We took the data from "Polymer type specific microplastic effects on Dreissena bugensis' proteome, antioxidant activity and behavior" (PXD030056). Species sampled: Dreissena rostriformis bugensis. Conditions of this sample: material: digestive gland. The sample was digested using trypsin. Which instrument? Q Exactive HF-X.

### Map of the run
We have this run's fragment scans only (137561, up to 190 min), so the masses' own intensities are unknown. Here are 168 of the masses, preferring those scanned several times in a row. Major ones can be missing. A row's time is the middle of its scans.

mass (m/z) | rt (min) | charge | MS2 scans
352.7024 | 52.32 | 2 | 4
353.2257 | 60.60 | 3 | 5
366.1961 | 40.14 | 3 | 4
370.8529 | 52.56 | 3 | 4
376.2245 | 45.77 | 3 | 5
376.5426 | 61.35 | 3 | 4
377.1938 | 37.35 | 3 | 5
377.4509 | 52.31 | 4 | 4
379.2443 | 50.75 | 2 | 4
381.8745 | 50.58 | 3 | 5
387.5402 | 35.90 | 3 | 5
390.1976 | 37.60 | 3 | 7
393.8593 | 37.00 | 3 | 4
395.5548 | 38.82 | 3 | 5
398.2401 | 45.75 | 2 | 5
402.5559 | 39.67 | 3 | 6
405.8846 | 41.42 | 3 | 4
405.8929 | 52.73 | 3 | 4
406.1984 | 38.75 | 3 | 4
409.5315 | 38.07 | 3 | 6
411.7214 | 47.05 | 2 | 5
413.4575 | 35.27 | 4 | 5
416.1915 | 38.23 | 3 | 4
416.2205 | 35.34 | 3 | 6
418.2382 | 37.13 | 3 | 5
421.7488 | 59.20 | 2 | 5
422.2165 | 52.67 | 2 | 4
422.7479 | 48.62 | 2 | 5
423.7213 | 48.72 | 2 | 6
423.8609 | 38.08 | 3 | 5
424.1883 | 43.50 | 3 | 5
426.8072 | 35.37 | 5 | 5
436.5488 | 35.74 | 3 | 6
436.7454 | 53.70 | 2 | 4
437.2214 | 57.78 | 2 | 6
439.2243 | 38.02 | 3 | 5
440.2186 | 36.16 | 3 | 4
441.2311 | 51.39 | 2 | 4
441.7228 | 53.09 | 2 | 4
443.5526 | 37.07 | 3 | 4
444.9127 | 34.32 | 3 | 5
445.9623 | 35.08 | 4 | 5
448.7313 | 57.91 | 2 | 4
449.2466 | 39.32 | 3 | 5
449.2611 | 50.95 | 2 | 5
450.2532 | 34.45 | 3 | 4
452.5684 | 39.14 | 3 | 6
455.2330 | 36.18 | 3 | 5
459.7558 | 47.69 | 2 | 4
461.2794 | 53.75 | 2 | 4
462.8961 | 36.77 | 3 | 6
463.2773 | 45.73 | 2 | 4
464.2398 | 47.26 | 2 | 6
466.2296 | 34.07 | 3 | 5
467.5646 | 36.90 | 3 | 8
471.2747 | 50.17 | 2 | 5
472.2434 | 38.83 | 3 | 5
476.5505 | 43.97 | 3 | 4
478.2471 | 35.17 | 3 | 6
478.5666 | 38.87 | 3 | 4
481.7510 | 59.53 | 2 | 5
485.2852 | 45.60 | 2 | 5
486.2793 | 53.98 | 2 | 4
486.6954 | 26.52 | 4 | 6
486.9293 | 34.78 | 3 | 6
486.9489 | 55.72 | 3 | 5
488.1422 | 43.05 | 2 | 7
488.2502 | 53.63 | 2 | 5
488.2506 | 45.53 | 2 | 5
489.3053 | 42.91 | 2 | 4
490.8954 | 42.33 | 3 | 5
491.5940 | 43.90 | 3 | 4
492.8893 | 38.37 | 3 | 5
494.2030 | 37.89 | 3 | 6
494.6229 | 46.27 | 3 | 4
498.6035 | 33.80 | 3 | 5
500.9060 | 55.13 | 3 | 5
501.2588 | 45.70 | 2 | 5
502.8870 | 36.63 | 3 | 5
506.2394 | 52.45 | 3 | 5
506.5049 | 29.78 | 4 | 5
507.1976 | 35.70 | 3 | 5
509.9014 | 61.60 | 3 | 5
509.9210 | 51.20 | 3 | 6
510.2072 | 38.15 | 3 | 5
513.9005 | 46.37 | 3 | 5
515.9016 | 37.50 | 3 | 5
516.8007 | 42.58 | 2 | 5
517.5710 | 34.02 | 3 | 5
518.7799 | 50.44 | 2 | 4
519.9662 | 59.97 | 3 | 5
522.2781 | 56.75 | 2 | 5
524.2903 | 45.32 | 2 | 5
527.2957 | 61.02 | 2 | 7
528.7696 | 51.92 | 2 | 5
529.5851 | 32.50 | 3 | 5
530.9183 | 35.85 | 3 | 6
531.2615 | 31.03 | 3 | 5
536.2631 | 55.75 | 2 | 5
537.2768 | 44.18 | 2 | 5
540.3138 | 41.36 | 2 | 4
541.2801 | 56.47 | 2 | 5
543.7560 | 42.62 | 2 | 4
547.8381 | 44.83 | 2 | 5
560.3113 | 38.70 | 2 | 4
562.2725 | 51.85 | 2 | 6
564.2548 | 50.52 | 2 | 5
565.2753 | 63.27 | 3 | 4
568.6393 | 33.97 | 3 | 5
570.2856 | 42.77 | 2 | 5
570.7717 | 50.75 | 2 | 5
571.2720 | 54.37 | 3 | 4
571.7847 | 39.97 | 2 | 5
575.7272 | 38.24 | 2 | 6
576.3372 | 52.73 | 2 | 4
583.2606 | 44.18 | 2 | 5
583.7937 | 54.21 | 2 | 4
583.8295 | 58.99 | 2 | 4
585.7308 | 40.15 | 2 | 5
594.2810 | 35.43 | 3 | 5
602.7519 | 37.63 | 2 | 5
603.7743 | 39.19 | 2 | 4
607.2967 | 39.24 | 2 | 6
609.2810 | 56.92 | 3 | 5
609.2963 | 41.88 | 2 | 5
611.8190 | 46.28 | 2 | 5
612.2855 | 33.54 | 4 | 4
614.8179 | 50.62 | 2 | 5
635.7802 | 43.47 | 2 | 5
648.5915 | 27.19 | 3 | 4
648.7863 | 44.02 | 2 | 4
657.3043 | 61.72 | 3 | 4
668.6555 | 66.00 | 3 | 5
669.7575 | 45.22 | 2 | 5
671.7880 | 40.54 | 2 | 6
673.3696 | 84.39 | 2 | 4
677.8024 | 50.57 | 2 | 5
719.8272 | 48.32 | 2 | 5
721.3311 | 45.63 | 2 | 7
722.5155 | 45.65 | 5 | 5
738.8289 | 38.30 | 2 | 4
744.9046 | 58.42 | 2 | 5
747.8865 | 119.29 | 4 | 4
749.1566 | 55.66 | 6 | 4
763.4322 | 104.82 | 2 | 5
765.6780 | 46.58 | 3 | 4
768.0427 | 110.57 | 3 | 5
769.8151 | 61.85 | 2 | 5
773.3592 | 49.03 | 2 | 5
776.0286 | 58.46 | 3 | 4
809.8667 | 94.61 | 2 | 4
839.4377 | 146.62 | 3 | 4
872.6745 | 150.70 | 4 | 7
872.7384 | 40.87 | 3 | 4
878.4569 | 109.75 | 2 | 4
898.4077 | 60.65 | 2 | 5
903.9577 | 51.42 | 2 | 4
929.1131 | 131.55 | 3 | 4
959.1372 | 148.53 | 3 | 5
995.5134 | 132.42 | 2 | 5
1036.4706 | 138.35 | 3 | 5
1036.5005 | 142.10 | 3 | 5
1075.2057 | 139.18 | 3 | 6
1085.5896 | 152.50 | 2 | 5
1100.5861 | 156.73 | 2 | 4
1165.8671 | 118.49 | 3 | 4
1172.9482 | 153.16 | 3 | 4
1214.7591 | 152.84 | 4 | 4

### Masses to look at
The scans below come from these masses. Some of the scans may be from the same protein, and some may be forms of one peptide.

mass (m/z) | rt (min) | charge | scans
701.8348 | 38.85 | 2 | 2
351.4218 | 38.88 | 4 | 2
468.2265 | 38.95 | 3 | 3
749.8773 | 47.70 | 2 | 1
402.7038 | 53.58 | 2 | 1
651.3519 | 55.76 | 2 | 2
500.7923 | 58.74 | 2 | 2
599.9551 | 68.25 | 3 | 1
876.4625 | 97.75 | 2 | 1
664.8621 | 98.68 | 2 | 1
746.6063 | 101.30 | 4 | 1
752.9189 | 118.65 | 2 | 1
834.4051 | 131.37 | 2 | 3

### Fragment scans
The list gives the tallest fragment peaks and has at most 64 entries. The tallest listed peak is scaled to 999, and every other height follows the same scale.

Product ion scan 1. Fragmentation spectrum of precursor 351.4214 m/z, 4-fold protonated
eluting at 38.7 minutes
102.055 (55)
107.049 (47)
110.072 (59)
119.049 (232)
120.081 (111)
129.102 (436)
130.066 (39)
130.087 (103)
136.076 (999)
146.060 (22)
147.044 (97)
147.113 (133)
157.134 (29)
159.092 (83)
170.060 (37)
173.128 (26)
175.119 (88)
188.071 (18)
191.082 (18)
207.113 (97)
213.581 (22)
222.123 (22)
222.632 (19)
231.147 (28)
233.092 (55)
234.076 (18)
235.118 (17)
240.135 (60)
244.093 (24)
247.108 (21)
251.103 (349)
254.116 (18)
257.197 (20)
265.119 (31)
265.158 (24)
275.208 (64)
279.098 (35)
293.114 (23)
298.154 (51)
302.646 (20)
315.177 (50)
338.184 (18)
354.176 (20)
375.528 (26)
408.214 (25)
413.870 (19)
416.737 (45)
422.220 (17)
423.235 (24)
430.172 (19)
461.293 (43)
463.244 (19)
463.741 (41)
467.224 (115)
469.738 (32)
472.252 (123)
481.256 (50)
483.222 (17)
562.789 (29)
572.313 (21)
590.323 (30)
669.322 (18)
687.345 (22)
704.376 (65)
Best hit: YDYEKNEWKK - 0.99
Peak labels:
102.055 (55) <imm. E>
107.049 (47) <unassigned>
110.072 (59) <unassigned>
119.049 (232) <unassigned>
120.081 (111) <unassigned>
129.102 (436) <y1-H2O>
130.066 (39) <unassigned>
130.087 (103) <y1-NH3>
136.076 (999) <imm. Y>
146.060 (22) <unassigned>
147.044 (97) <unassigned>
147.113 (133) <y1>
157.134 (29) <unassigned>
159.092 (83) <imm. W>
170.060 (37) <unassigned>
173.128 (26) <unassigned>
175.119 (88) <unassigned>
188.071 (18) <unassigned>
191.082 (18) <unassigned>
207.113 (97) <unassigned>
213.581 (22) <unassigned>
222.123 (22) <unassigned>
222.632 (19) <y3-NH3^2>
231.147 (28) <y3^2>
233.092 (55) <unassigned>
234.076 (18) <unassigned>
235.118 (17) <unassigned>
240.135 (60) <unassigned>
244.093 (24) <internal NE>
247.108 (21) <unassigned>
251.103 (349) <a2>
254.116 (18) <unassigned>
257.197 (20) <y2-H2O>
265.119 (31) <internal YE-CO>
265.158 (24) <unassigned>
275.208 (64) <y2>
279.098 (35) <b2>
293.114 (23) <internal YE>
298.154 (51) <unassigned>
302.646 (20) <unassigned>
315.177 (50) <unassigned>
338.184 (18) <unassigned>
354.176 (20) <unassigned>
375.528 (26) <y8^3>
408.214 (25) <unassigned>
413.870 (19) <y9^3>
416.737 (45) <y6^2>
422.220 (17) <unassigned>
423.235 (24) <unassigned>
430.172 (19) <internal NEW>
461.293 (43) <y3>
463.244 (19) <unassigned>
463.741 (41) <unassigned>
467.224 (115) <unassigned>
469.738 (32) <unassigned>
472.252 (123) <y7-H2O^2>
481.256 (50) <y7^2>
483.222 (17) <unassigned>
562.789 (29) <y8^2>
572.313 (21) <y4-H2O>
590.323 (30) <y4>
669.322 (18) <unassigned>
687.345 (22) <y5-NH3>
704.376 (65) <y5>

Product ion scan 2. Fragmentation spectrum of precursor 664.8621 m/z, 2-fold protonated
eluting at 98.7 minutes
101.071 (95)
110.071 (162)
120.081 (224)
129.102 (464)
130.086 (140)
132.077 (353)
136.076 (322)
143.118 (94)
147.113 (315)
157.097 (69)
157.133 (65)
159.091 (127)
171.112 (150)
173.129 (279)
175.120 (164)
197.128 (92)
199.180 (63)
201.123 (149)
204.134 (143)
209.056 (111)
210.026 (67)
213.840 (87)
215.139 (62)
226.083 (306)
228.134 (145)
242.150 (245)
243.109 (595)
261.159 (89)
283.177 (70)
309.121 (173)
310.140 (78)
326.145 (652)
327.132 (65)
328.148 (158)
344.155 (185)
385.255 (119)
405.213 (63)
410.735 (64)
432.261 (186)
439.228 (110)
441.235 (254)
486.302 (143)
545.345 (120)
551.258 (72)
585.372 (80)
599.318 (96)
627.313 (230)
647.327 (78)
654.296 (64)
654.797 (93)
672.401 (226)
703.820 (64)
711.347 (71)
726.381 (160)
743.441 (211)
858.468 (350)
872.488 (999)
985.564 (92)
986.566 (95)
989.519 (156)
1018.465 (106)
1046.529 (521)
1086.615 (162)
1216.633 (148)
Best hit: NQTIPTELWVK - 0.99
Peak labels:
101.071 (95) <imm. Q>
110.071 (162) <unassigned>
120.081 (224) <unassigned>
129.102 (464) <y1-H2O>
130.086 (140) <y1-NH3>
132.077 (353) <unassigned>
136.076 (322) <unassigned>
143.118 (94) <unassigned>
147.113 (315) <y1>
157.097 (69) <unassigned>
157.133 (65) <unassigned>
159.091 (127) <imm. W>
171.112 (150) <unassigned>
173.129 (279) <unassigned>
175.120 (164) <unassigned>
197.128 (92) <unassigned>
199.180 (63) <unassigned>
201.123 (149) <unassigned>
204.134 (143) <unassigned>
209.056 (111) <unassigned>
210.026 (67) <unassigned>
213.840 (87) <unassigned>
215.139 (62) <unassigned>
226.083 (306) <b2-NH3>
228.134 (145) <unassigned>
242.150 (245) <unassigned>
243.109 (595) <b2>
261.159 (89) <unassigned>
283.177 (70) <unassigned>
309.121 (173) <unassigned>
310.140 (78) <internal PTE-H2O>
326.145 (652) <b3-H2O>
327.132 (65) <b3-NH3>
328.148 (158) <internal PTE>
344.155 (185) <b3>
385.255 (119) <unassigned>
405.213 (63) <unassigned>
410.735 (64) <unassigned>
432.261 (186) <y3>
439.228 (110) <b4-H2O>
441.235 (254) <internal IPTE>
486.302 (143) <unassigned>
545.345 (120) <y4>
551.258 (72) <unassigned>
585.372 (80) <unassigned>
599.318 (96) <unassigned>
627.313 (230) <internal PTELW>
647.327 (78) <unassigned>
654.296 (64) <unassigned>
654.797 (93) <unassigned>
672.401 (226) <unassigned>
703.820 (64) <unassigned>
711.347 (71) <unassigned>
726.381 (160) <internal PTELWV>
743.441 (211) <unassigned>
858.468 (350) <unassigned>
872.488 (999) <y7>
985.564 (92) <y8>
986.566 (95) <y8 M+1>
989.519 (156) <unassigned>
1018.465 (106) <unassigned>
1046.529 (521) <unassigned>
1086.615 (162) <y9>
1216.633 (148) <unassigned>

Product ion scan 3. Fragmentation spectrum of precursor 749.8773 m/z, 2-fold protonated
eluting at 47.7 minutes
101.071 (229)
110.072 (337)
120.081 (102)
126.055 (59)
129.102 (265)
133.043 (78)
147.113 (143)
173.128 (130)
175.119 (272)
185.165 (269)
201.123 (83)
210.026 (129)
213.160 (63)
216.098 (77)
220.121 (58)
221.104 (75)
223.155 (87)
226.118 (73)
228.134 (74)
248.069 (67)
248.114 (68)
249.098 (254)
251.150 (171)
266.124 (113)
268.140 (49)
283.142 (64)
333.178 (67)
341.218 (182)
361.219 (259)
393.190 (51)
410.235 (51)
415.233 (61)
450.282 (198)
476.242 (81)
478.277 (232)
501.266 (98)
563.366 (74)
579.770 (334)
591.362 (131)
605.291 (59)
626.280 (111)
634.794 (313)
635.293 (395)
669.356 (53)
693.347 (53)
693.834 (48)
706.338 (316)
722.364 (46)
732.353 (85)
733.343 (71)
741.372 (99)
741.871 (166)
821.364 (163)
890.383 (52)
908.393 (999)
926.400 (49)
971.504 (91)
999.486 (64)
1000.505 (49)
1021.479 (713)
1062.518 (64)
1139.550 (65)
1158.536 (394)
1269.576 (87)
Best hit: LLQHPSDTEDSVR selected as M+2 - 0.99
Peak labels:
101.071 (229) <imm. Q>
110.072 (337) <imm. H>
120.081 (102) <unassigned>
126.055 (59) <unassigned>
129.102 (265) <unassigned>
133.043 (78) <unassigned>
147.113 (143) <unassigned>
173.128 (130) <unassigned>
175.119 (272) <y1>
185.165 (269) <unassigned>
201.123 (83) <unassigned>
210.026 (129) <unassigned>
213.160 (63) <unassigned>
216.098 (77) <unassigned>
220.121 (58) <unassigned>
221.104 (75) <unassigned>
223.155 (87) <unassigned>
226.118 (73) <unassigned>
228.134 (74) <unassigned>
248.069 (67) <unassigned>
248.114 (68) <unassigned>
249.098 (254) <unassigned>
251.150 (171) <unassigned>
266.124 (113) <unassigned>
268.140 (49) <unassigned>
283.142 (64) <unassigned>
333.178 (67) <unassigned>
341.218 (182) <unassigned>
361.219 (259) <y3>
393.190 (51) <unassigned>
410.235 (51) <unassigned>
415.233 (61) <unassigned>
450.282 (198) <unassigned>
476.242 (81) <y4>
478.277 (232) <unassigned>
501.266 (98) <unassigned>
563.366 (74) <unassigned>
579.770 (334) <unassigned>
591.362 (131) <unassigned>
605.291 (59) <y5>
626.280 (111) <unassigned>
634.794 (313) <unassigned>
635.293 (395) <unassigned>
669.356 (53) <unassigned>
693.347 (53) <unassigned>
693.834 (48) <unassigned>
706.338 (316) <y6>
722.364 (46) <unassigned>
732.353 (85) <unassigned>
733.343 (71) <unassigned>
741.372 (99) <unassigned>
741.871 (166) <unassigned>
821.364 (163) <y7>
890.383 (52) <y8-H2O>
908.393 (999) <y8>
926.400 (49) <unassigned>
971.504 (91) <unassigned>
999.486 (64) <unassigned>
1000.505 (49) <unassigned>
1021.479 (713) <b9>
1062.518 (64) <unassigned>
1139.550 (65) <unassigned>
1158.536 (394) <unassigned>
1269.576 (87) <unassigned>

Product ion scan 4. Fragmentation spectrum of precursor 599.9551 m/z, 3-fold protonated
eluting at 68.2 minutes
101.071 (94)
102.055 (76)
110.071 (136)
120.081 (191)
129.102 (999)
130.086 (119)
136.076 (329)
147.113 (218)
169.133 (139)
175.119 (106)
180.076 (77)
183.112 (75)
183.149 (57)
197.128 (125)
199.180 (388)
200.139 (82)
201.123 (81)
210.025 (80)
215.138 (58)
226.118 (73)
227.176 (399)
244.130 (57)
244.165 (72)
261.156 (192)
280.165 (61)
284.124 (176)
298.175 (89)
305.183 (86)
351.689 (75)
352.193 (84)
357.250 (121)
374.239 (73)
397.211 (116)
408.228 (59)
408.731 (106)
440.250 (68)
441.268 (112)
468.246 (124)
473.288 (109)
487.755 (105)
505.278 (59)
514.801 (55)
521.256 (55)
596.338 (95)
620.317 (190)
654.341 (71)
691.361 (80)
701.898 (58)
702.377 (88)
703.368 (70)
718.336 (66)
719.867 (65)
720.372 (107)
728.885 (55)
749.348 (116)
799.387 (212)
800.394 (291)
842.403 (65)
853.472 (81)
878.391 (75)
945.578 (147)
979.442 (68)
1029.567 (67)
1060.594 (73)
Best hit: LKEVEGYTEEDMINK - 0.99
Peak labels:
101.071 (94) <unassigned>
102.055 (76) <imm. E>
110.071 (136) <unassigned>
120.081 (191) <unassigned>
129.102 (999) <y1-H2O>
130.086 (119) <y1-NH3>
136.076 (329) <imm. Y>
147.113 (218) <y1>
169.133 (139) <unassigned>
175.119 (106) <unassigned>
180.076 (77) <unassigned>
183.112 (75) <unassigned>
183.149 (57) <unassigned>
197.128 (125) <unassigned>
199.180 (388) <unassigned>
200.139 (82) <unassigned>
201.123 (81) <unassigned>
210.025 (80) <unassigned>
215.138 (58) <unassigned>
226.118 (73) <unassigned>
227.176 (399) <unassigned>
244.130 (57) <y2-NH3>
244.165 (72) <unassigned>
261.156 (192) <y2>
280.165 (61) <unassigned>
284.124 (176) <unassigned>
298.175 (89) <unassigned>
305.183 (86) <unassigned>
351.689 (75) <unassigned>
352.193 (84) <unassigned>
357.250 (121) <unassigned>
374.239 (73) <y3>
397.211 (116) <unassigned>
408.228 (59) <unassigned>
408.731 (106) <unassigned>
440.250 (68) <unassigned>
441.268 (112) <unassigned>
468.246 (124) <unassigned>
473.288 (109) <unassigned>
487.755 (105) <unassigned>
505.278 (59) <y4>
514.801 (55) <unassigned>
521.256 (55) <unassigned>
596.338 (95) <unassigned>
620.317 (190) <unassigned>
654.341 (71) <unassigned>
691.361 (80) <unassigned>
701.898 (58) <unassigned>
702.377 (88) <unassigned>
703.368 (70) <unassigned>
718.336 (66) <unassigned>
719.867 (65) <unassigned>
720.372 (107) <unassigned>
728.885 (55) <unassigned>
749.348 (116) <y6>
799.387 (212) <unassigned>
800.394 (291) <unassigned>
842.403 (65) <unassigned>
853.472 (81) <unassigned>
878.391 (75) <y7>
945.578 (147) <unassigned>
979.442 (68) <y8>
1029.567 (67) <unassigned>
1060.594 (73) <unassigned>

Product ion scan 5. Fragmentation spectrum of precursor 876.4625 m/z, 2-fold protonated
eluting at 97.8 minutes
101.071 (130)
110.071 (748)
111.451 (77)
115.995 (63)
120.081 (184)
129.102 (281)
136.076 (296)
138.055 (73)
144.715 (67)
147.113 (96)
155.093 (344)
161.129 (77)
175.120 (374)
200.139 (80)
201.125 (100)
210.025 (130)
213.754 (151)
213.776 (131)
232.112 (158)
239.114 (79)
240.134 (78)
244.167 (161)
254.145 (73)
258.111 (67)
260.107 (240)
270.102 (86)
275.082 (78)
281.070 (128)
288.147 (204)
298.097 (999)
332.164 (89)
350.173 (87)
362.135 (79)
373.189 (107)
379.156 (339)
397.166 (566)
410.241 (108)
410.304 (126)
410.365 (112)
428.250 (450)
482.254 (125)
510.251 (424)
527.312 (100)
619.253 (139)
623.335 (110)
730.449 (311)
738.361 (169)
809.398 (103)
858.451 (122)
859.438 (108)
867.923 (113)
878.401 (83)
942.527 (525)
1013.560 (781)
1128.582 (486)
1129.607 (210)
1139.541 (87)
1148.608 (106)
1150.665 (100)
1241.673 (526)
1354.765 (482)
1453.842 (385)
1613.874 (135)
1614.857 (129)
Best hit: HC[Carbamidomethyl]VILDAPDTVLIER selected as M+1 - 0.99
Peak labels:
101.071 (130) <unassigned>
110.071 (748) <imm. H>
111.451 (77) <unassigned>
115.995 (63) <unassigned>
120.081 (184) <unassigned>
129.102 (281) <unassigned>
136.076 (296) <unassigned>
138.055 (73) <unassigned>
144.715 (67) <unassigned>
147.113 (96) <unassigned>
155.093 (344) <unassigned>
161.129 (77) <unassigned>
175.120 (374) <y1>
200.139 (80) <unassigned>
201.125 (100) <internal TV>
210.025 (130) <unassigned>
213.754 (151) <unassigned>
213.776 (131) <unassigned>
232.112 (158) <internal C[Carbamidomethyl]V-CO>
239.114 (79) <unassigned>
240.134 (78) <unassigned>
244.167 (161) <unassigned>
254.145 (73) <unassigned>
258.111 (67) <unassigned>
260.107 (240) <internal C[Carbamidomethyl]V>
270.102 (86) <a2>
275.082 (78) <unassigned>
281.070 (128) <unassigned>
288.147 (204) <unassigned>
298.097 (999) <b2>
332.164 (89) <unassigned>
350.173 (87) <unassigned>
362.135 (79) <unassigned>
373.189 (107) <internal C[Carbamidomethyl]VI>
379.156 (339) <b3-H2O>
397.166 (566) <b3>
410.241 (108) <unassigned>
410.304 (126) <unassigned>
410.365 (112) <unassigned>
428.250 (450) <unassigned>
482.254 (125) <a4>
510.251 (424) <b4>
527.312 (100) <unassigned>
619.253 (139) <unassigned>
623.335 (110) <b5>
730.449 (311) <y6>
738.361 (169) <b6>
809.398 (103) <b7>
858.451 (122) <unassigned>
859.438 (108) <unassigned>
867.923 (113) <unassigned>
878.401 (83) <unassigned>
942.527 (525) <y8>
1013.560 (781) <y9>
1128.582 (486) <y10>
1129.607 (210) <unassigned>
1139.541 (87) <unassigned>
1148.608 (106) <unassigned>
1150.665 (100) <unassigned>
1241.673 (526) <y11>
1354.765 (482) <y12>
1453.842 (385) <y13>
1613.874 (135) <y14>
1614.857 (129) <unassigned>

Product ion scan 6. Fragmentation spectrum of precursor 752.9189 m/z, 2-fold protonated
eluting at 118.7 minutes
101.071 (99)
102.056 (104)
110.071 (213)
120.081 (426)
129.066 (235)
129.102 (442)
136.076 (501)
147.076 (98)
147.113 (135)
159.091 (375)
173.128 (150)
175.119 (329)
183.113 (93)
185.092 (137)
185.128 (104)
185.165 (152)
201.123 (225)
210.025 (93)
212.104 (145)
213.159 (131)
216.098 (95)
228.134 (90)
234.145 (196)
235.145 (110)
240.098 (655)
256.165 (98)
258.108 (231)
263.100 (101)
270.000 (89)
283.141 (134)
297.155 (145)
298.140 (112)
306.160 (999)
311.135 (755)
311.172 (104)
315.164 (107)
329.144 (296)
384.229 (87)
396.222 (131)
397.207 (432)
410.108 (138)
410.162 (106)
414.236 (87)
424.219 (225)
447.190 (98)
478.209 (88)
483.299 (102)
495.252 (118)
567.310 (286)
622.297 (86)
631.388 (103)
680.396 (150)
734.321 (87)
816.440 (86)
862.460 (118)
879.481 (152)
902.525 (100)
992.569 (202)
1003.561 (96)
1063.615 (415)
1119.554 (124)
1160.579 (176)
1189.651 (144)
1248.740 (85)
Best hit: EQALALQALGIYSK - 0.99
Peak labels:
101.071 (99) <imm. Q>
102.056 (104) <a1>
110.071 (213) <unassigned>
120.081 (426) <unassigned>
129.066 (235) <unassigned>
129.102 (442) <y1-H2O>
136.076 (501) <imm. Y>
147.076 (98) <unassigned>
147.113 (135) <y1>
159.091 (375) <unassigned>
173.128 (150) <unassigned>
175.119 (329) <unassigned>
183.113 (93) <unassigned>
185.092 (137) <unassigned>
185.128 (104) <unassigned>
185.165 (152) <unassigned>
201.123 (225) <unassigned>
210.025 (93) <unassigned>
212.104 (145) <unassigned>
213.159 (131) <unassigned>
216.098 (95) <unassigned>
228.134 (90) <unassigned>
234.145 (196) <y2>
235.145 (110) <unassigned>
240.098 (655) <b2-H2O>
256.165 (98) <internal ALA>
258.108 (231) <b2>
263.100 (101) <unassigned>
270.000 (89) <unassigned>
283.141 (134) <unassigned>
297.155 (145) <unassigned>
298.140 (112) <unassigned>
306.160 (999) <unassigned>
311.135 (755) <b3-H2O>
311.172 (104) <unassigned>
315.164 (107) <unassigned>
329.144 (296) <b3>
384.229 (87) <unassigned>
396.222 (131) <unassigned>
397.207 (432) <y3>
410.108 (138) <unassigned>
410.162 (106) <unassigned>
414.236 (87) <unassigned>
424.219 (225) <b4-H2O>
447.190 (98) <unassigned>
478.209 (88) <unassigned>
483.299 (102) <unassigned>
495.252 (118) <b5-H2O>
567.310 (286) <y5>
622.297 (86) <unassigned>
631.388 (103) <unassigned>
680.396 (150) <y6>
734.321 (87) <unassigned>
816.440 (86) <unassigned>
862.460 (118) <y8-NH3>
879.481 (152) <y8>
902.525 (100) <unassigned>
992.569 (202) <y9>
1003.561 (96) <unassigned>
1063.615 (415) <y10>
1119.554 (124) <unassigned>
1160.579 (176) <unassigned>
1189.651 (144) <unassigned>
1248.740 (85) <unassigned>

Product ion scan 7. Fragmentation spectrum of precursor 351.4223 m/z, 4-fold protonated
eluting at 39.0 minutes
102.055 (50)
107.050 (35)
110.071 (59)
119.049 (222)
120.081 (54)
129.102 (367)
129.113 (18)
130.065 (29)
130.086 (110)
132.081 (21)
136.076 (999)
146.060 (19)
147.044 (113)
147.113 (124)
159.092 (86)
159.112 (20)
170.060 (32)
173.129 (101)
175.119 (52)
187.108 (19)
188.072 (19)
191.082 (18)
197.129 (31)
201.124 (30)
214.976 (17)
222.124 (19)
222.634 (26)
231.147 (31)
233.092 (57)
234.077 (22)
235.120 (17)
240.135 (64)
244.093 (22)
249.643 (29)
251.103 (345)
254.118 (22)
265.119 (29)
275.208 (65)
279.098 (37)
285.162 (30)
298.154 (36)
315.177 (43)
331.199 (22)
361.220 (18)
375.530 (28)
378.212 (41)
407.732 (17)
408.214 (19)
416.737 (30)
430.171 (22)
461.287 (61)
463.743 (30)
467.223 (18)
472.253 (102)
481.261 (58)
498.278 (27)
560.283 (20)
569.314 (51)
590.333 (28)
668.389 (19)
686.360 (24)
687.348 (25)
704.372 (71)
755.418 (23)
Same precursor as scan 1 and at about the same time. Recurring here: scan 1's y2, y3, y3^2, y4, y5, y6^2, y7^2 and y8^3.
Best hit: YDYEKNEWKK - 0.99
Peak labels:
102.055 (50) <imm. E>
107.050 (35) <unassigned>
110.071 (59) <unassigned>
119.049 (222) <unassigned>
120.081 (54) <unassigned>
129.102 (367) <y1-H2O>
129.113 (18) <unassigned>
130.065 (29) <unassigned>
130.086 (110) <y1-NH3>
132.081 (21) <unassigned>
136.076 (999) <imm. Y>
146.060 (19) <unassigned>
147.044 (113) <unassigned>
147.113 (124) <y1>
159.092 (86) <imm. W>
159.112 (20) <unassigned>
170.060 (32) <unassigned>
173.129 (101) <unassigned>
175.119 (52) <unassigned>
187.108 (19) <unassigned>
188.072 (19) <unassigned>
191.082 (18) <unassigned>
197.129 (31) <unassigned>
201.124 (30) <unassigned>
214.976 (17) <unassigned>
222.124 (19) <unassigned>
222.634 (26) <y3-NH3^2>
231.147 (31) <y3^2>
233.092 (57) <unassigned>
234.077 (22) <unassigned>
235.120 (17) <unassigned>
240.135 (64) <unassigned>
244.093 (22) <internal NE>
249.643 (29) <unassigned>
251.103 (345) <a2>
254.118 (22) <unassigned>
265.119 (29) <unassigned>
275.208 (65) <y2>
279.098 (37) <b2>
285.162 (30) <unassigned>
298.154 (36) <unassigned>
315.177 (43) <unassigned>
331.199 (22) <unassigned>
361.220 (18) <unassigned>
375.530 (28) <y8^3>
378.212 (41) <unassigned>
407.732 (17) <y6-H2O^2>
408.214 (19) <unassigned>
416.737 (30) <y6^2>
430.171 (22) <internal NEW>
461.287 (61) <y3>
463.743 (30) <unassigned>
467.223 (18) <unassigned>
472.253 (102) <y7-H2O^2>
481.261 (58) <y7^2>
498.278 (27) <unassigned>
560.283 (20) <unassigned>
569.314 (51) <unassigned>
590.333 (28) <y4>
668.389 (19) <unassigned>
686.360 (24) <y5-H2O>
687.348 (25) <y5-NH3>
704.372 (71) <y5>
755.418 (23) <unassigned>

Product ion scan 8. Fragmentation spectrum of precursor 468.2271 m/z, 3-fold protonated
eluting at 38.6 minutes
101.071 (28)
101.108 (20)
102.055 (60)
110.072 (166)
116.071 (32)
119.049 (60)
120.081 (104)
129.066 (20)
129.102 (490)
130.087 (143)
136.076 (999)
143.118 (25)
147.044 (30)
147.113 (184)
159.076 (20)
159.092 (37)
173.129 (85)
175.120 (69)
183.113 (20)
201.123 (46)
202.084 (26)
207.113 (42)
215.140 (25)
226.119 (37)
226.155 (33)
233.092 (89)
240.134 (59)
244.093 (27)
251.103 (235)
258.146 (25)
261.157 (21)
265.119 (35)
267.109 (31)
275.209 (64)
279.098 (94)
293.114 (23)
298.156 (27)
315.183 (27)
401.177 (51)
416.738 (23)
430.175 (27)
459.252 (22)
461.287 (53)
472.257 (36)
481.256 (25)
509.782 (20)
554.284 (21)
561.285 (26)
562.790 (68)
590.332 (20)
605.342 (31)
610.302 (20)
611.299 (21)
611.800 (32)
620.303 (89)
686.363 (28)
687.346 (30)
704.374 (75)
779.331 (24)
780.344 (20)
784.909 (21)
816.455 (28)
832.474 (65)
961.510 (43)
Same neutral mass as scan 7, in a different charge state and at about the same time. Shared peaks include that scan's b2, y1, y2, y3, y4, y5, y6^2 and y7^2.
Best hit: YDYEKNEWKK - 0.99
Peak labels:
101.071 (28) <unassigned>
101.108 (20) <imm. K>
102.055 (60) <imm. E>
110.072 (166) <unassigned>
116.071 (32) <unassigned>
119.049 (60) <unassigned>
120.081 (104) <unassigned>
129.066 (20) <unassigned>
129.102 (490) <y1-H2O>
130.087 (143) <y1-NH3>
136.076 (999) <imm. Y>
143.118 (25) <unassigned>
147.044 (30) <unassigned>
147.113 (184) <y1>
159.076 (20) <unassigned>
159.092 (37) <imm. W>
173.129 (85) <unassigned>
175.120 (69) <unassigned>
183.113 (20) <unassigned>
201.123 (46) <unassigned>
202.084 (26) <unassigned>
207.113 (42) <unassigned>
215.140 (25) <unassigned>
226.119 (37) <unassigned>
226.155 (33) <unassigned>
233.092 (89) <unassigned>
240.134 (59) <internal EK-H2O>
244.093 (27) <internal NE>
251.103 (235) <a2>
258.146 (25) <internal EK>
261.157 (21) <unassigned>
265.119 (35) <internal YE-CO>
267.109 (31) <unassigned>
275.209 (64) <y2>
279.098 (94) <b2>
293.114 (23) <internal YE>
298.156 (27) <unassigned>
315.183 (27) <internal WK>
401.177 (51) <unassigned>
416.738 (23) <y6^2>
430.175 (27) <internal NEW>
459.252 (22) <unassigned>
461.287 (53) <y3>
472.257 (36) <y7-H2O^2>
481.256 (25) <y7^2>
509.782 (20) <unassigned>
554.284 (21) <y8-NH3^2>
561.285 (26) <unassigned>
562.790 (68) <y8^2>
590.332 (20) <y4>
605.342 (31) <unassigned>
610.302 (20) <unassigned>
611.299 (21) <y9-H2O^2>
611.800 (32) <unassigned>
620.303 (89) <y9^2>
686.363 (28) <y5-H2O>
687.346 (30) <y5-NH3>
704.374 (75) <y5>
779.331 (24) <unassigned>
780.344 (20) <unassigned>
784.909 (21) <unassigned>
816.455 (28) <unassigned>
832.474 (65) <y6>
961.510 (43) <y7>

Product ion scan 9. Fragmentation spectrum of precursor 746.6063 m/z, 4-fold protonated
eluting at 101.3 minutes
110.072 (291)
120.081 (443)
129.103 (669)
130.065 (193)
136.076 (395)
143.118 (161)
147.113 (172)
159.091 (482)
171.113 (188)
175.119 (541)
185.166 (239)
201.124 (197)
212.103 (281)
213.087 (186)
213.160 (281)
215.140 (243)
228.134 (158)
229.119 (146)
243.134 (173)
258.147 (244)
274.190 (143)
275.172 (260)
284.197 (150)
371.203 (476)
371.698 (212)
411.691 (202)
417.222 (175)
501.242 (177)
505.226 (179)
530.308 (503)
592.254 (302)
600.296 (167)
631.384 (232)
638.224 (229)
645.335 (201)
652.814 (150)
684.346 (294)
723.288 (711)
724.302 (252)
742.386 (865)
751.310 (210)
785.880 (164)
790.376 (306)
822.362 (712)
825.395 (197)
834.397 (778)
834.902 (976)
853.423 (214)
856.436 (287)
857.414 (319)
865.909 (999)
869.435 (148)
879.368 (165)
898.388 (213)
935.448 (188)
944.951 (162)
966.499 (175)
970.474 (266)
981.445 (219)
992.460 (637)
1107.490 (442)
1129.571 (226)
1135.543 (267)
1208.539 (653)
Best hit: RVDPVNGDIYHTTFDWPNNPDIQNR - 0.99
Peak labels:
110.072 (291) <imm. H>
120.081 (443) <b2-NH3^2>
129.103 (669) <unassigned>
130.065 (193) <unassigned>
136.076 (395) <imm. Y>
143.118 (161) <unassigned>
147.113 (172) <unassigned>
159.091 (482) <imm. W>
171.113 (188) <unassigned>
175.119 (541) <y1>
185.166 (239) <unassigned>
201.124 (197) <unassigned>
212.103 (281) <unassigned>
213.087 (186) <unassigned>
213.160 (281) <unassigned>
215.140 (243) <unassigned>
228.134 (158) <unassigned>
229.119 (146) <unassigned>
243.134 (173) <unassigned>
258.147 (244) <unassigned>
274.190 (143) <unassigned>
275.172 (260) <unassigned>
284.197 (150) <unassigned>
371.203 (476) <b3>
371.698 (212) <y6^2>
411.691 (202) <unassigned>
417.222 (175) <y3>
501.242 (177) <unassigned>
505.226 (179) <unassigned>
530.308 (503) <y4>
592.254 (302) <unassigned>
600.296 (167) <unassigned>
631.384 (232) <unassigned>
638.224 (229) <unassigned>
645.335 (201) <y5>
652.814 (150) <unassigned>
684.346 (294) <b12^2>
723.288 (711) <unassigned>
724.302 (252) <unassigned>
742.386 (865) <y6>
751.310 (210) <unassigned>
785.880 (164) <unassigned>
790.376 (306) <unassigned>
822.362 (712) <unassigned>
825.395 (197) <unassigned>
834.397 (778) <unassigned>
834.902 (976) <unassigned>
853.423 (214) <b8>
856.436 (287) <y7>
857.414 (319) <b15-NH3^2>
865.909 (999) <b15^2>
869.435 (148) <unassigned>
879.368 (165) <unassigned>
898.388 (213) <unassigned>
935.448 (188) <unassigned>
944.951 (162) <unassigned>
966.499 (175) <b9>
970.474 (266) <y8>
981.445 (219) <unassigned>
992.460 (637) <unassigned>
1107.490 (442) <unassigned>
1129.571 (226) <b10>
1135.543 (267) <unassigned>
1208.539 (653) <unassigned>

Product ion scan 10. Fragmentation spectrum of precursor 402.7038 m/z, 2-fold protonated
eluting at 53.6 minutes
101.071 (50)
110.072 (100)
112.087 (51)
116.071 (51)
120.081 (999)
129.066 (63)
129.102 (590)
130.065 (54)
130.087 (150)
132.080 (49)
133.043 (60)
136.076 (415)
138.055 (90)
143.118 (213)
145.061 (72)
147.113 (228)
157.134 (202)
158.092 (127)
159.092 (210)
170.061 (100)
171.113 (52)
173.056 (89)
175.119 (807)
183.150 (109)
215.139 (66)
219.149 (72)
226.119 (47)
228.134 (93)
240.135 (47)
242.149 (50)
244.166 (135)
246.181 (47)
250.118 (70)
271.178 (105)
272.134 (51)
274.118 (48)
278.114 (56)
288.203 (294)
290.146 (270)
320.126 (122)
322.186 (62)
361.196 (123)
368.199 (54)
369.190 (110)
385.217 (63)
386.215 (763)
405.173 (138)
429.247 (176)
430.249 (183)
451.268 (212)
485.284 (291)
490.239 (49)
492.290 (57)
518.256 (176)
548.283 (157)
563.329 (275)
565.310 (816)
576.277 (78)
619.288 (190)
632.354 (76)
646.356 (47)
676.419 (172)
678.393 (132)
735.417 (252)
Best hit: DGFVPNR - 0.90
Peak labels:
101.071 (50) <unassigned>
110.072 (100) <unassigned>
112.087 (51) <imm. R-NH3>
116.071 (51) <unassigned>
120.081 (999) <imm. F>
129.066 (63) <unassigned>
129.102 (590) <unassigned>
130.065 (54) <unassigned>
130.087 (150) <unassigned>
132.080 (49) <unassigned>
133.043 (60) <unassigned>
136.076 (415) <unassigned>
138.055 (90) <unassigned>
143.118 (213) <unassigned>
145.061 (72) <a2>
147.113 (228) <unassigned>
157.134 (202) <unassigned>
158.092 (127) <y1-NH3>
159.092 (210) <unassigned>
170.061 (100) <unassigned>
171.113 (52) <unassigned>
173.056 (89) <b2>
175.119 (807) <y1>
183.150 (109) <unassigned>
215.139 (66) <unassigned>
219.149 (72) <unassigned>
226.119 (47) <unassigned>
228.134 (93) <unassigned>
240.135 (47) <unassigned>
242.149 (50) <unassigned>
244.166 (135) <unassigned>
246.181 (47) <unassigned>
250.118 (70) <unassigned>
271.178 (105) <unassigned>
272.134 (51) <y2-NH3>
274.118 (48) <unassigned>
278.114 (56) <unassigned>
288.203 (294) <unassigned>
290.146 (270) <unassigned>
320.126 (122) <b3>
322.186 (62) <unassigned>
361.196 (123) <unassigned>
368.199 (54) <unassigned>
369.190 (110) <y3-NH3>
385.217 (63) <unassigned>
386.215 (763) <y3>
405.173 (138) <unassigned>
429.247 (176) <unassigned>
430.249 (183) <unassigned>
451.268 (212) <unassigned>
485.284 (291) <y4>
490.239 (49) <unassigned>
492.290 (57) <unassigned>
518.256 (176) <unassigned>
548.283 (157) <unassigned>
563.329 (275) <unassigned>
565.310 (816) <unassigned>
576.277 (78) <unassigned>
619.288 (190) <unassigned>
632.354 (76) <y5>
646.356 (47) <unassigned>
676.419 (172) <unassigned>
678.393 (132) <unassigned>
735.417 (252) <unassigned>

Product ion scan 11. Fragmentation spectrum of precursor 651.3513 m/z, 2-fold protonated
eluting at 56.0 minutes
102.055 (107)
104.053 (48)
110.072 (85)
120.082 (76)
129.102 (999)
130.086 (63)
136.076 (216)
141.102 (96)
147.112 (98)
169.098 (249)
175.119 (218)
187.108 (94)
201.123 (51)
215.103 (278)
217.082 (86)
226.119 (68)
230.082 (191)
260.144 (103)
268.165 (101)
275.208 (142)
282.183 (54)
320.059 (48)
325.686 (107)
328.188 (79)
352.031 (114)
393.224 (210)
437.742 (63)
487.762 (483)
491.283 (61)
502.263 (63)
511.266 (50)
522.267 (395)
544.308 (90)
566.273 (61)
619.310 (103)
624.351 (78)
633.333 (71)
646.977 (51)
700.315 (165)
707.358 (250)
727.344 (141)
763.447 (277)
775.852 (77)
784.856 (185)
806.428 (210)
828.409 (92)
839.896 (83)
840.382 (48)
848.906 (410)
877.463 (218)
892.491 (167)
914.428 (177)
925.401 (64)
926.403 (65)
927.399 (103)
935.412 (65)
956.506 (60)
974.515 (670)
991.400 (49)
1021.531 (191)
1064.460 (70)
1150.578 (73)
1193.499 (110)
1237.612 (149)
Best hit: VDLQGRHTTFK - 0.70
Peak labels:
102.055 (107) <unassigned>
104.053 (48) <unassigned>
110.072 (85) <imm. H>
120.082 (76) <imm. F>
129.102 (999) <y1-H2O>
130.086 (63) <y1-NH3>
136.076 (216) <unassigned>
141.102 (96) <unassigned>
147.112 (98) <y1>
169.098 (249) <unassigned>
175.119 (218) <unassigned>
187.108 (94) <a2>
201.123 (51) <unassigned>
215.103 (278) <b2>
217.082 (86) <unassigned>
226.119 (68) <unassigned>
230.082 (191) <unassigned>
260.144 (103) <unassigned>
268.165 (101) <unassigned>
275.208 (142) <unassigned>
282.183 (54) <unassigned>
320.059 (48) <unassigned>
325.686 (107) <unassigned>
328.188 (79) <b3>
352.031 (114) <unassigned>
393.224 (210) <unassigned>
437.742 (63) <unassigned>
487.762 (483) <y8^2>
491.283 (61) <unassigned>
502.263 (63) <unassigned>
511.266 (50) <unassigned>
522.267 (395) <unassigned>
544.308 (90) <y9^2>
566.273 (61) <unassigned>
619.310 (103) <unassigned>
624.351 (78) <unassigned>
633.333 (71) <y5>
646.977 (51) <unassigned>
700.315 (165) <unassigned>
707.358 (250) <unassigned>
727.344 (141) <unassigned>
763.447 (277) <unassigned>
775.852 (77) <unassigned>
784.856 (185) <unassigned>
806.428 (210) <b7>
828.409 (92) <unassigned>
839.896 (83) <unassigned>
840.382 (48) <unassigned>
848.906 (410) <unassigned>
877.463 (218) <unassigned>
892.491 (167) <unassigned>
914.428 (177) <unassigned>
925.401 (64) <unassigned>
926.403 (65) <unassigned>
927.399 (103) <unassigned>
935.412 (65) <unassigned>
956.506 (60) <y8-H2O>
974.515 (670) <y8>
991.400 (49) <unassigned>
1021.531 (191) <unassigned>
1064.460 (70) <unassigned>
1150.578 (73) <unassigned>
1193.499 (110) <unassigned>
1237.612 (149) <unassigned>

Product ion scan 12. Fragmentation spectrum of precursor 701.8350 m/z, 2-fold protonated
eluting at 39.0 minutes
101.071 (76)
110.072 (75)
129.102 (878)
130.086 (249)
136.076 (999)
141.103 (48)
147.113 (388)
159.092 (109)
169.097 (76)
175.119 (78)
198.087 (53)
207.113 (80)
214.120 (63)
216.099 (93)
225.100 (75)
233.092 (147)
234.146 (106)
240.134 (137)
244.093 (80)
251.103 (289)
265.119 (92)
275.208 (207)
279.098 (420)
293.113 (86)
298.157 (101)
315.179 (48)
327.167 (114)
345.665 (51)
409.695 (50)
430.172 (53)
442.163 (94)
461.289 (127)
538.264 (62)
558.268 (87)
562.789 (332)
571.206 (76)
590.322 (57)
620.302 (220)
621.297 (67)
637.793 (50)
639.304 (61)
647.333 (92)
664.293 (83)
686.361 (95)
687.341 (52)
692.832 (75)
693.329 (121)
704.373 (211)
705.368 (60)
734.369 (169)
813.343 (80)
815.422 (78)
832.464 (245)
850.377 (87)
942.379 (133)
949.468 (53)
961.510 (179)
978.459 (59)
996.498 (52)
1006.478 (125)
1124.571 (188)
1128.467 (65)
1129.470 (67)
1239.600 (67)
The same neutral mass as scan 1, at another charge and at about the same time. Shared peaks include that scan's b2, y1, y2, y3, y4, y5 and y8^2.
Best hit: YDYEKNEWKK - 0.99
Peak labels:
101.071 (76) <unassigned>
110.072 (75) <unassigned>
129.102 (878) <y1-H2O>
130.086 (249) <y1-NH3>
136.076 (999) <imm. Y>
141.103 (48) <unassigned>
147.113 (388) <y1>
159.092 (109) <imm. W>
169.097 (76) <unassigned>
175.119 (78) <unassigned>
198.087 (53) <unassigned>
207.113 (80) <unassigned>
214.120 (63) <unassigned>
216.099 (93) <internal NE-CO>
225.100 (75) <unassigned>
233.092 (147) <unassigned>
234.146 (106) <unassigned>
240.134 (137) <unassigned>
244.093 (80) <internal NE>
251.103 (289) <a2>
265.119 (92) <internal YE-CO>
275.208 (207) <y2>
279.098 (420) <b2>
293.113 (86) <internal YE>
298.157 (101) <unassigned>
315.179 (48) <internal WK>
327.167 (114) <unassigned>
345.665 (51) <unassigned>
409.695 (50) <unassigned>
430.172 (53) <internal NEW>
442.163 (94) <b3>
461.289 (127) <y3>
538.264 (62) <unassigned>
558.268 (87) <internal KNEW>
562.789 (332) <y8^2>
571.206 (76) <b4>
590.322 (57) <y4>
620.302 (220) <y9^2>
621.297 (67) <unassigned>
637.793 (50) <unassigned>
639.304 (61) <unassigned>
647.333 (92) <unassigned>
664.293 (83) <unassigned>
686.361 (95) <y5-H2O>
687.341 (52) <y5-NH3>
692.832 (75) <precursor-H2O^2>
693.329 (121) <precursor-NH3^2>
704.373 (211) <y5>
705.368 (60) <unassigned>
734.369 (169) <unassigned>
813.343 (80) <b6>
815.422 (78) <unassigned>
832.464 (245) <y6>
850.377 (87) <unassigned>
942.379 (133) <b7>
949.468 (53) <unassigned>
961.510 (179) <y7>
978.459 (59) <unassigned>
996.498 (52) <unassigned>
1006.478 (125) <unassigned>
1124.571 (188) <y8>
1128.467 (65) <b8>
1129.470 (67) <b8 M+1>
1239.600 (67) <y9>

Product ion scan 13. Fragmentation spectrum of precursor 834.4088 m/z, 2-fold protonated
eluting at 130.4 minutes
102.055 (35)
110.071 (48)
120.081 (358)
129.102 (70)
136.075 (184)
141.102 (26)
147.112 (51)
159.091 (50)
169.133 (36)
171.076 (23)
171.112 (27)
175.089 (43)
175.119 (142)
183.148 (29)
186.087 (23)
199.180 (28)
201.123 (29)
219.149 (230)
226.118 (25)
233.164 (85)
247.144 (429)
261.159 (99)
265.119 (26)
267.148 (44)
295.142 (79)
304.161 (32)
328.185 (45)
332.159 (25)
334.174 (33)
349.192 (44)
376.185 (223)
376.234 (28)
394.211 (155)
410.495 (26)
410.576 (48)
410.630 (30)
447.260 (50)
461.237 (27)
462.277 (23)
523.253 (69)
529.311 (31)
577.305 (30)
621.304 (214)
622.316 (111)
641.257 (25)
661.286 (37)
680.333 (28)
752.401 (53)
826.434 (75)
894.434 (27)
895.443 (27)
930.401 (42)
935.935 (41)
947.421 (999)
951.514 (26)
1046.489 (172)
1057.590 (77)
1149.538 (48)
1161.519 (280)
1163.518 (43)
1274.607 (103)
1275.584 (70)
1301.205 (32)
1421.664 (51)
Best hit: VFFLDVPNDSVMER - 0.99
Peak labels:
102.055 (35) <imm. E>
110.071 (48) <unassigned>
120.081 (358) <imm. F>
129.102 (70) <unassigned>
136.075 (184) <unassigned>
141.102 (26) <unassigned>
147.112 (51) <unassigned>
159.091 (50) <unassigned>
169.133 (36) <unassigned>
171.076 (23) <unassigned>
171.112 (27) <unassigned>
175.089 (43) <unassigned>
175.119 (142) <y1>
183.148 (29) <unassigned>
186.087 (23) <unassigned>
199.180 (28) <unassigned>
201.123 (29) <unassigned>
219.149 (230) <a2>
226.118 (25) <unassigned>
233.164 (85) <internal FL-CO>
247.144 (429) <b2>
261.159 (99) <internal FL>
265.119 (26) <unassigned>
267.148 (44) <internal FF-CO>
295.142 (79) <internal FF>
304.161 (32) <y2>
328.185 (45) <internal LDV>
332.159 (25) <unassigned>
334.174 (33) <unassigned>
349.192 (44) <unassigned>
376.185 (223) <internal FLD>
376.234 (28) <unassigned>
394.211 (155) <b3>
410.495 (26) <unassigned>
410.576 (48) <unassigned>
410.630 (30) <unassigned>
447.260 (50) <unassigned>
461.237 (27) <unassigned>
462.277 (23) <unassigned>
523.253 (69) <internal FFLD>
529.311 (31) <unassigned>
577.305 (30) <unassigned>
621.304 (214) <y5>
622.316 (111) <b5>
641.257 (25) <unassigned>
661.286 (37) <unassigned>
680.333 (28) <unassigned>
752.401 (53) <unassigned>
826.434 (75) <unassigned>
894.434 (27) <unassigned>
895.443 (27) <unassigned>
930.401 (42) <y8-NH3>
935.935 (41) <unassigned>
947.421 (999) <y8>
951.514 (26) <unassigned>
1046.489 (172) <y9>
1057.590 (77) <unassigned>
1149.538 (48) <unassigned>
1161.519 (280) <y10>
1163.518 (43) <unassigned>
1274.607 (103) <y11>
1275.584 (70) <unassigned>
1301.205 (32) <unassigned>
1421.664 (51) <y12>

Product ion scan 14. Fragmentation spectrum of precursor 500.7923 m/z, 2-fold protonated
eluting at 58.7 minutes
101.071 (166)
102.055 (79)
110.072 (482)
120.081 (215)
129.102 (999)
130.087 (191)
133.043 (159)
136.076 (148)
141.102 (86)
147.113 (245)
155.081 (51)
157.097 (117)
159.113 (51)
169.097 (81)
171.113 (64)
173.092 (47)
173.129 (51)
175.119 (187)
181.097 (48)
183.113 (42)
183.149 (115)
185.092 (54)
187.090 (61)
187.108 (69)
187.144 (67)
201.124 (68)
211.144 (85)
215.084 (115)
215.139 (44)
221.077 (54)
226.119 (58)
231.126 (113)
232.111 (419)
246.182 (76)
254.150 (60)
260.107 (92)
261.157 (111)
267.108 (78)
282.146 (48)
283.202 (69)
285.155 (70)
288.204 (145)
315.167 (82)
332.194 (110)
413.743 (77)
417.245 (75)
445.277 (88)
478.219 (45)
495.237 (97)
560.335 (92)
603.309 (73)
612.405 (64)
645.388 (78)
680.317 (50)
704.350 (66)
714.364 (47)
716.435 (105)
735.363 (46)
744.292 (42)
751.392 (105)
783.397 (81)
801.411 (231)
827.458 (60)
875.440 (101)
Best hit: GVQASLLANK - 0.95
Peak labels:
101.071 (166) <imm. Q>
102.055 (79) <unassigned>
110.072 (482) <unassigned>
120.081 (215) <unassigned>
129.102 (999) <a2>
130.087 (191) <y1-NH3>
133.043 (159) <unassigned>
136.076 (148) <unassigned>
141.102 (86) <unassigned>
147.113 (245) <y1>
155.081 (51) <unassigned>
157.097 (117) <b2>
159.113 (51) <unassigned>
169.097 (81) <unassigned>
171.113 (64) <unassigned>
173.092 (47) <unassigned>
173.129 (51) <unassigned>
175.119 (187) <unassigned>
181.097 (48) <unassigned>
183.113 (42) <unassigned>
183.149 (115) <unassigned>
185.092 (54) <unassigned>
187.090 (61) <unassigned>
187.108 (69) <unassigned>
187.144 (67) <unassigned>
201.124 (68) <unassigned>
211.144 (85) <unassigned>
215.084 (115) <unassigned>
215.139 (44) <unassigned>
221.077 (54) <unassigned>
226.119 (58) <unassigned>
231.126 (113) <unassigned>
232.111 (419) <unassigned>
246.182 (76) <unassigned>
254.150 (60) <unassigned>
260.107 (92) <unassigned>
261.157 (111) <y2>
267.108 (78) <unassigned>
282.146 (48) <unassigned>
283.202 (69) <unassigned>
285.155 (70) <b3>
288.204 (145) <unassigned>
315.167 (82) <y3-NH3>
332.194 (110) <y3>
413.743 (77) <y8-H2O^2>
417.245 (75) <unassigned>
445.277 (88) <y4>
478.219 (45) <unassigned>
495.237 (97) <unassigned>
560.335 (92) <unassigned>
603.309 (73) <unassigned>
612.405 (64) <unassigned>
645.388 (78) <y6>
680.317 (50) <unassigned>
704.350 (66) <unassigned>
714.364 (47) <unassigned>
716.435 (105) <y7>
735.363 (46) <unassigned>
744.292 (42) <unassigned>
751.392 (105) <unassigned>
783.397 (81) <unassigned>
801.411 (231) <unassigned>
827.458 (60) <y8-NH3>
875.440 (101) <unassigned>

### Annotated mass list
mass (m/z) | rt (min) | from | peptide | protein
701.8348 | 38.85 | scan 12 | YDYEKNEWKK | Cytochrome c oxidase subunit 4 (A0A9D4E7E2)
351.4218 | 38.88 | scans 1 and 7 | YDYEKNEWKK | Cytochrome c oxidase subunit 4 (A0A9D4E7E2)
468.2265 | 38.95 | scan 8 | YDYEKNEWKK | Cytochrome c oxidase subunit 4 (A0A9D4E7E2)
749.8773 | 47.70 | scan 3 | LLQHPSDTEDSVR selected as M+2 | Adenylate kinase (A0A9D4S119)
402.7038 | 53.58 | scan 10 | DGFVPNR | Adenylate kinase (A0A9D4S119)
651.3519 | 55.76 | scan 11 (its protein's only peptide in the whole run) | VDLQGRHTTFK (uncertain) | Uncharacterized protein (A0A9D4GPF4), if the peptide is right (rests on one peptide)
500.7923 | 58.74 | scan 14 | GVQASLLANK | Adenylate kinase (A0A9D4S119)
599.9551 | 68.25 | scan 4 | LKEVEGYTEEDMINK | Adenylate kinase (A0A9D4S119)
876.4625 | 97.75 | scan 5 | HC[Carbamidomethyl]VILDAPDTVLIER selected as M+1 | Adenylate kinase (A0A9D4S119)
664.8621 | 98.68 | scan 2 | NQTIPTELWVK | Adenylate kinase (A0A9D4S119)
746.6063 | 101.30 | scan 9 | RVDPVNGDIYHTTFDWPNNPDIQNR | Adenylate kinase (A0A9D4S119)
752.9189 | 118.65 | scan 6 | EQALALQALGIYSK | Adenylate kinase (A0A9D4S119)
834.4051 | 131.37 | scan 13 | VFFLDVPNDSVMER | Adenylate kinase (A0A9D4S119)

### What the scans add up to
- Scans 2, 3, 4, 5, 6, 9, 10, 13 and 14: 9 peptides of Adenylate kinase (DPMN_010541, A0A9D4S119, Dreissena polymorpha). These scans cover residues 81-91, 117-145, 150-189, 253-262, 339-359 and 389-401 of its 450 residues.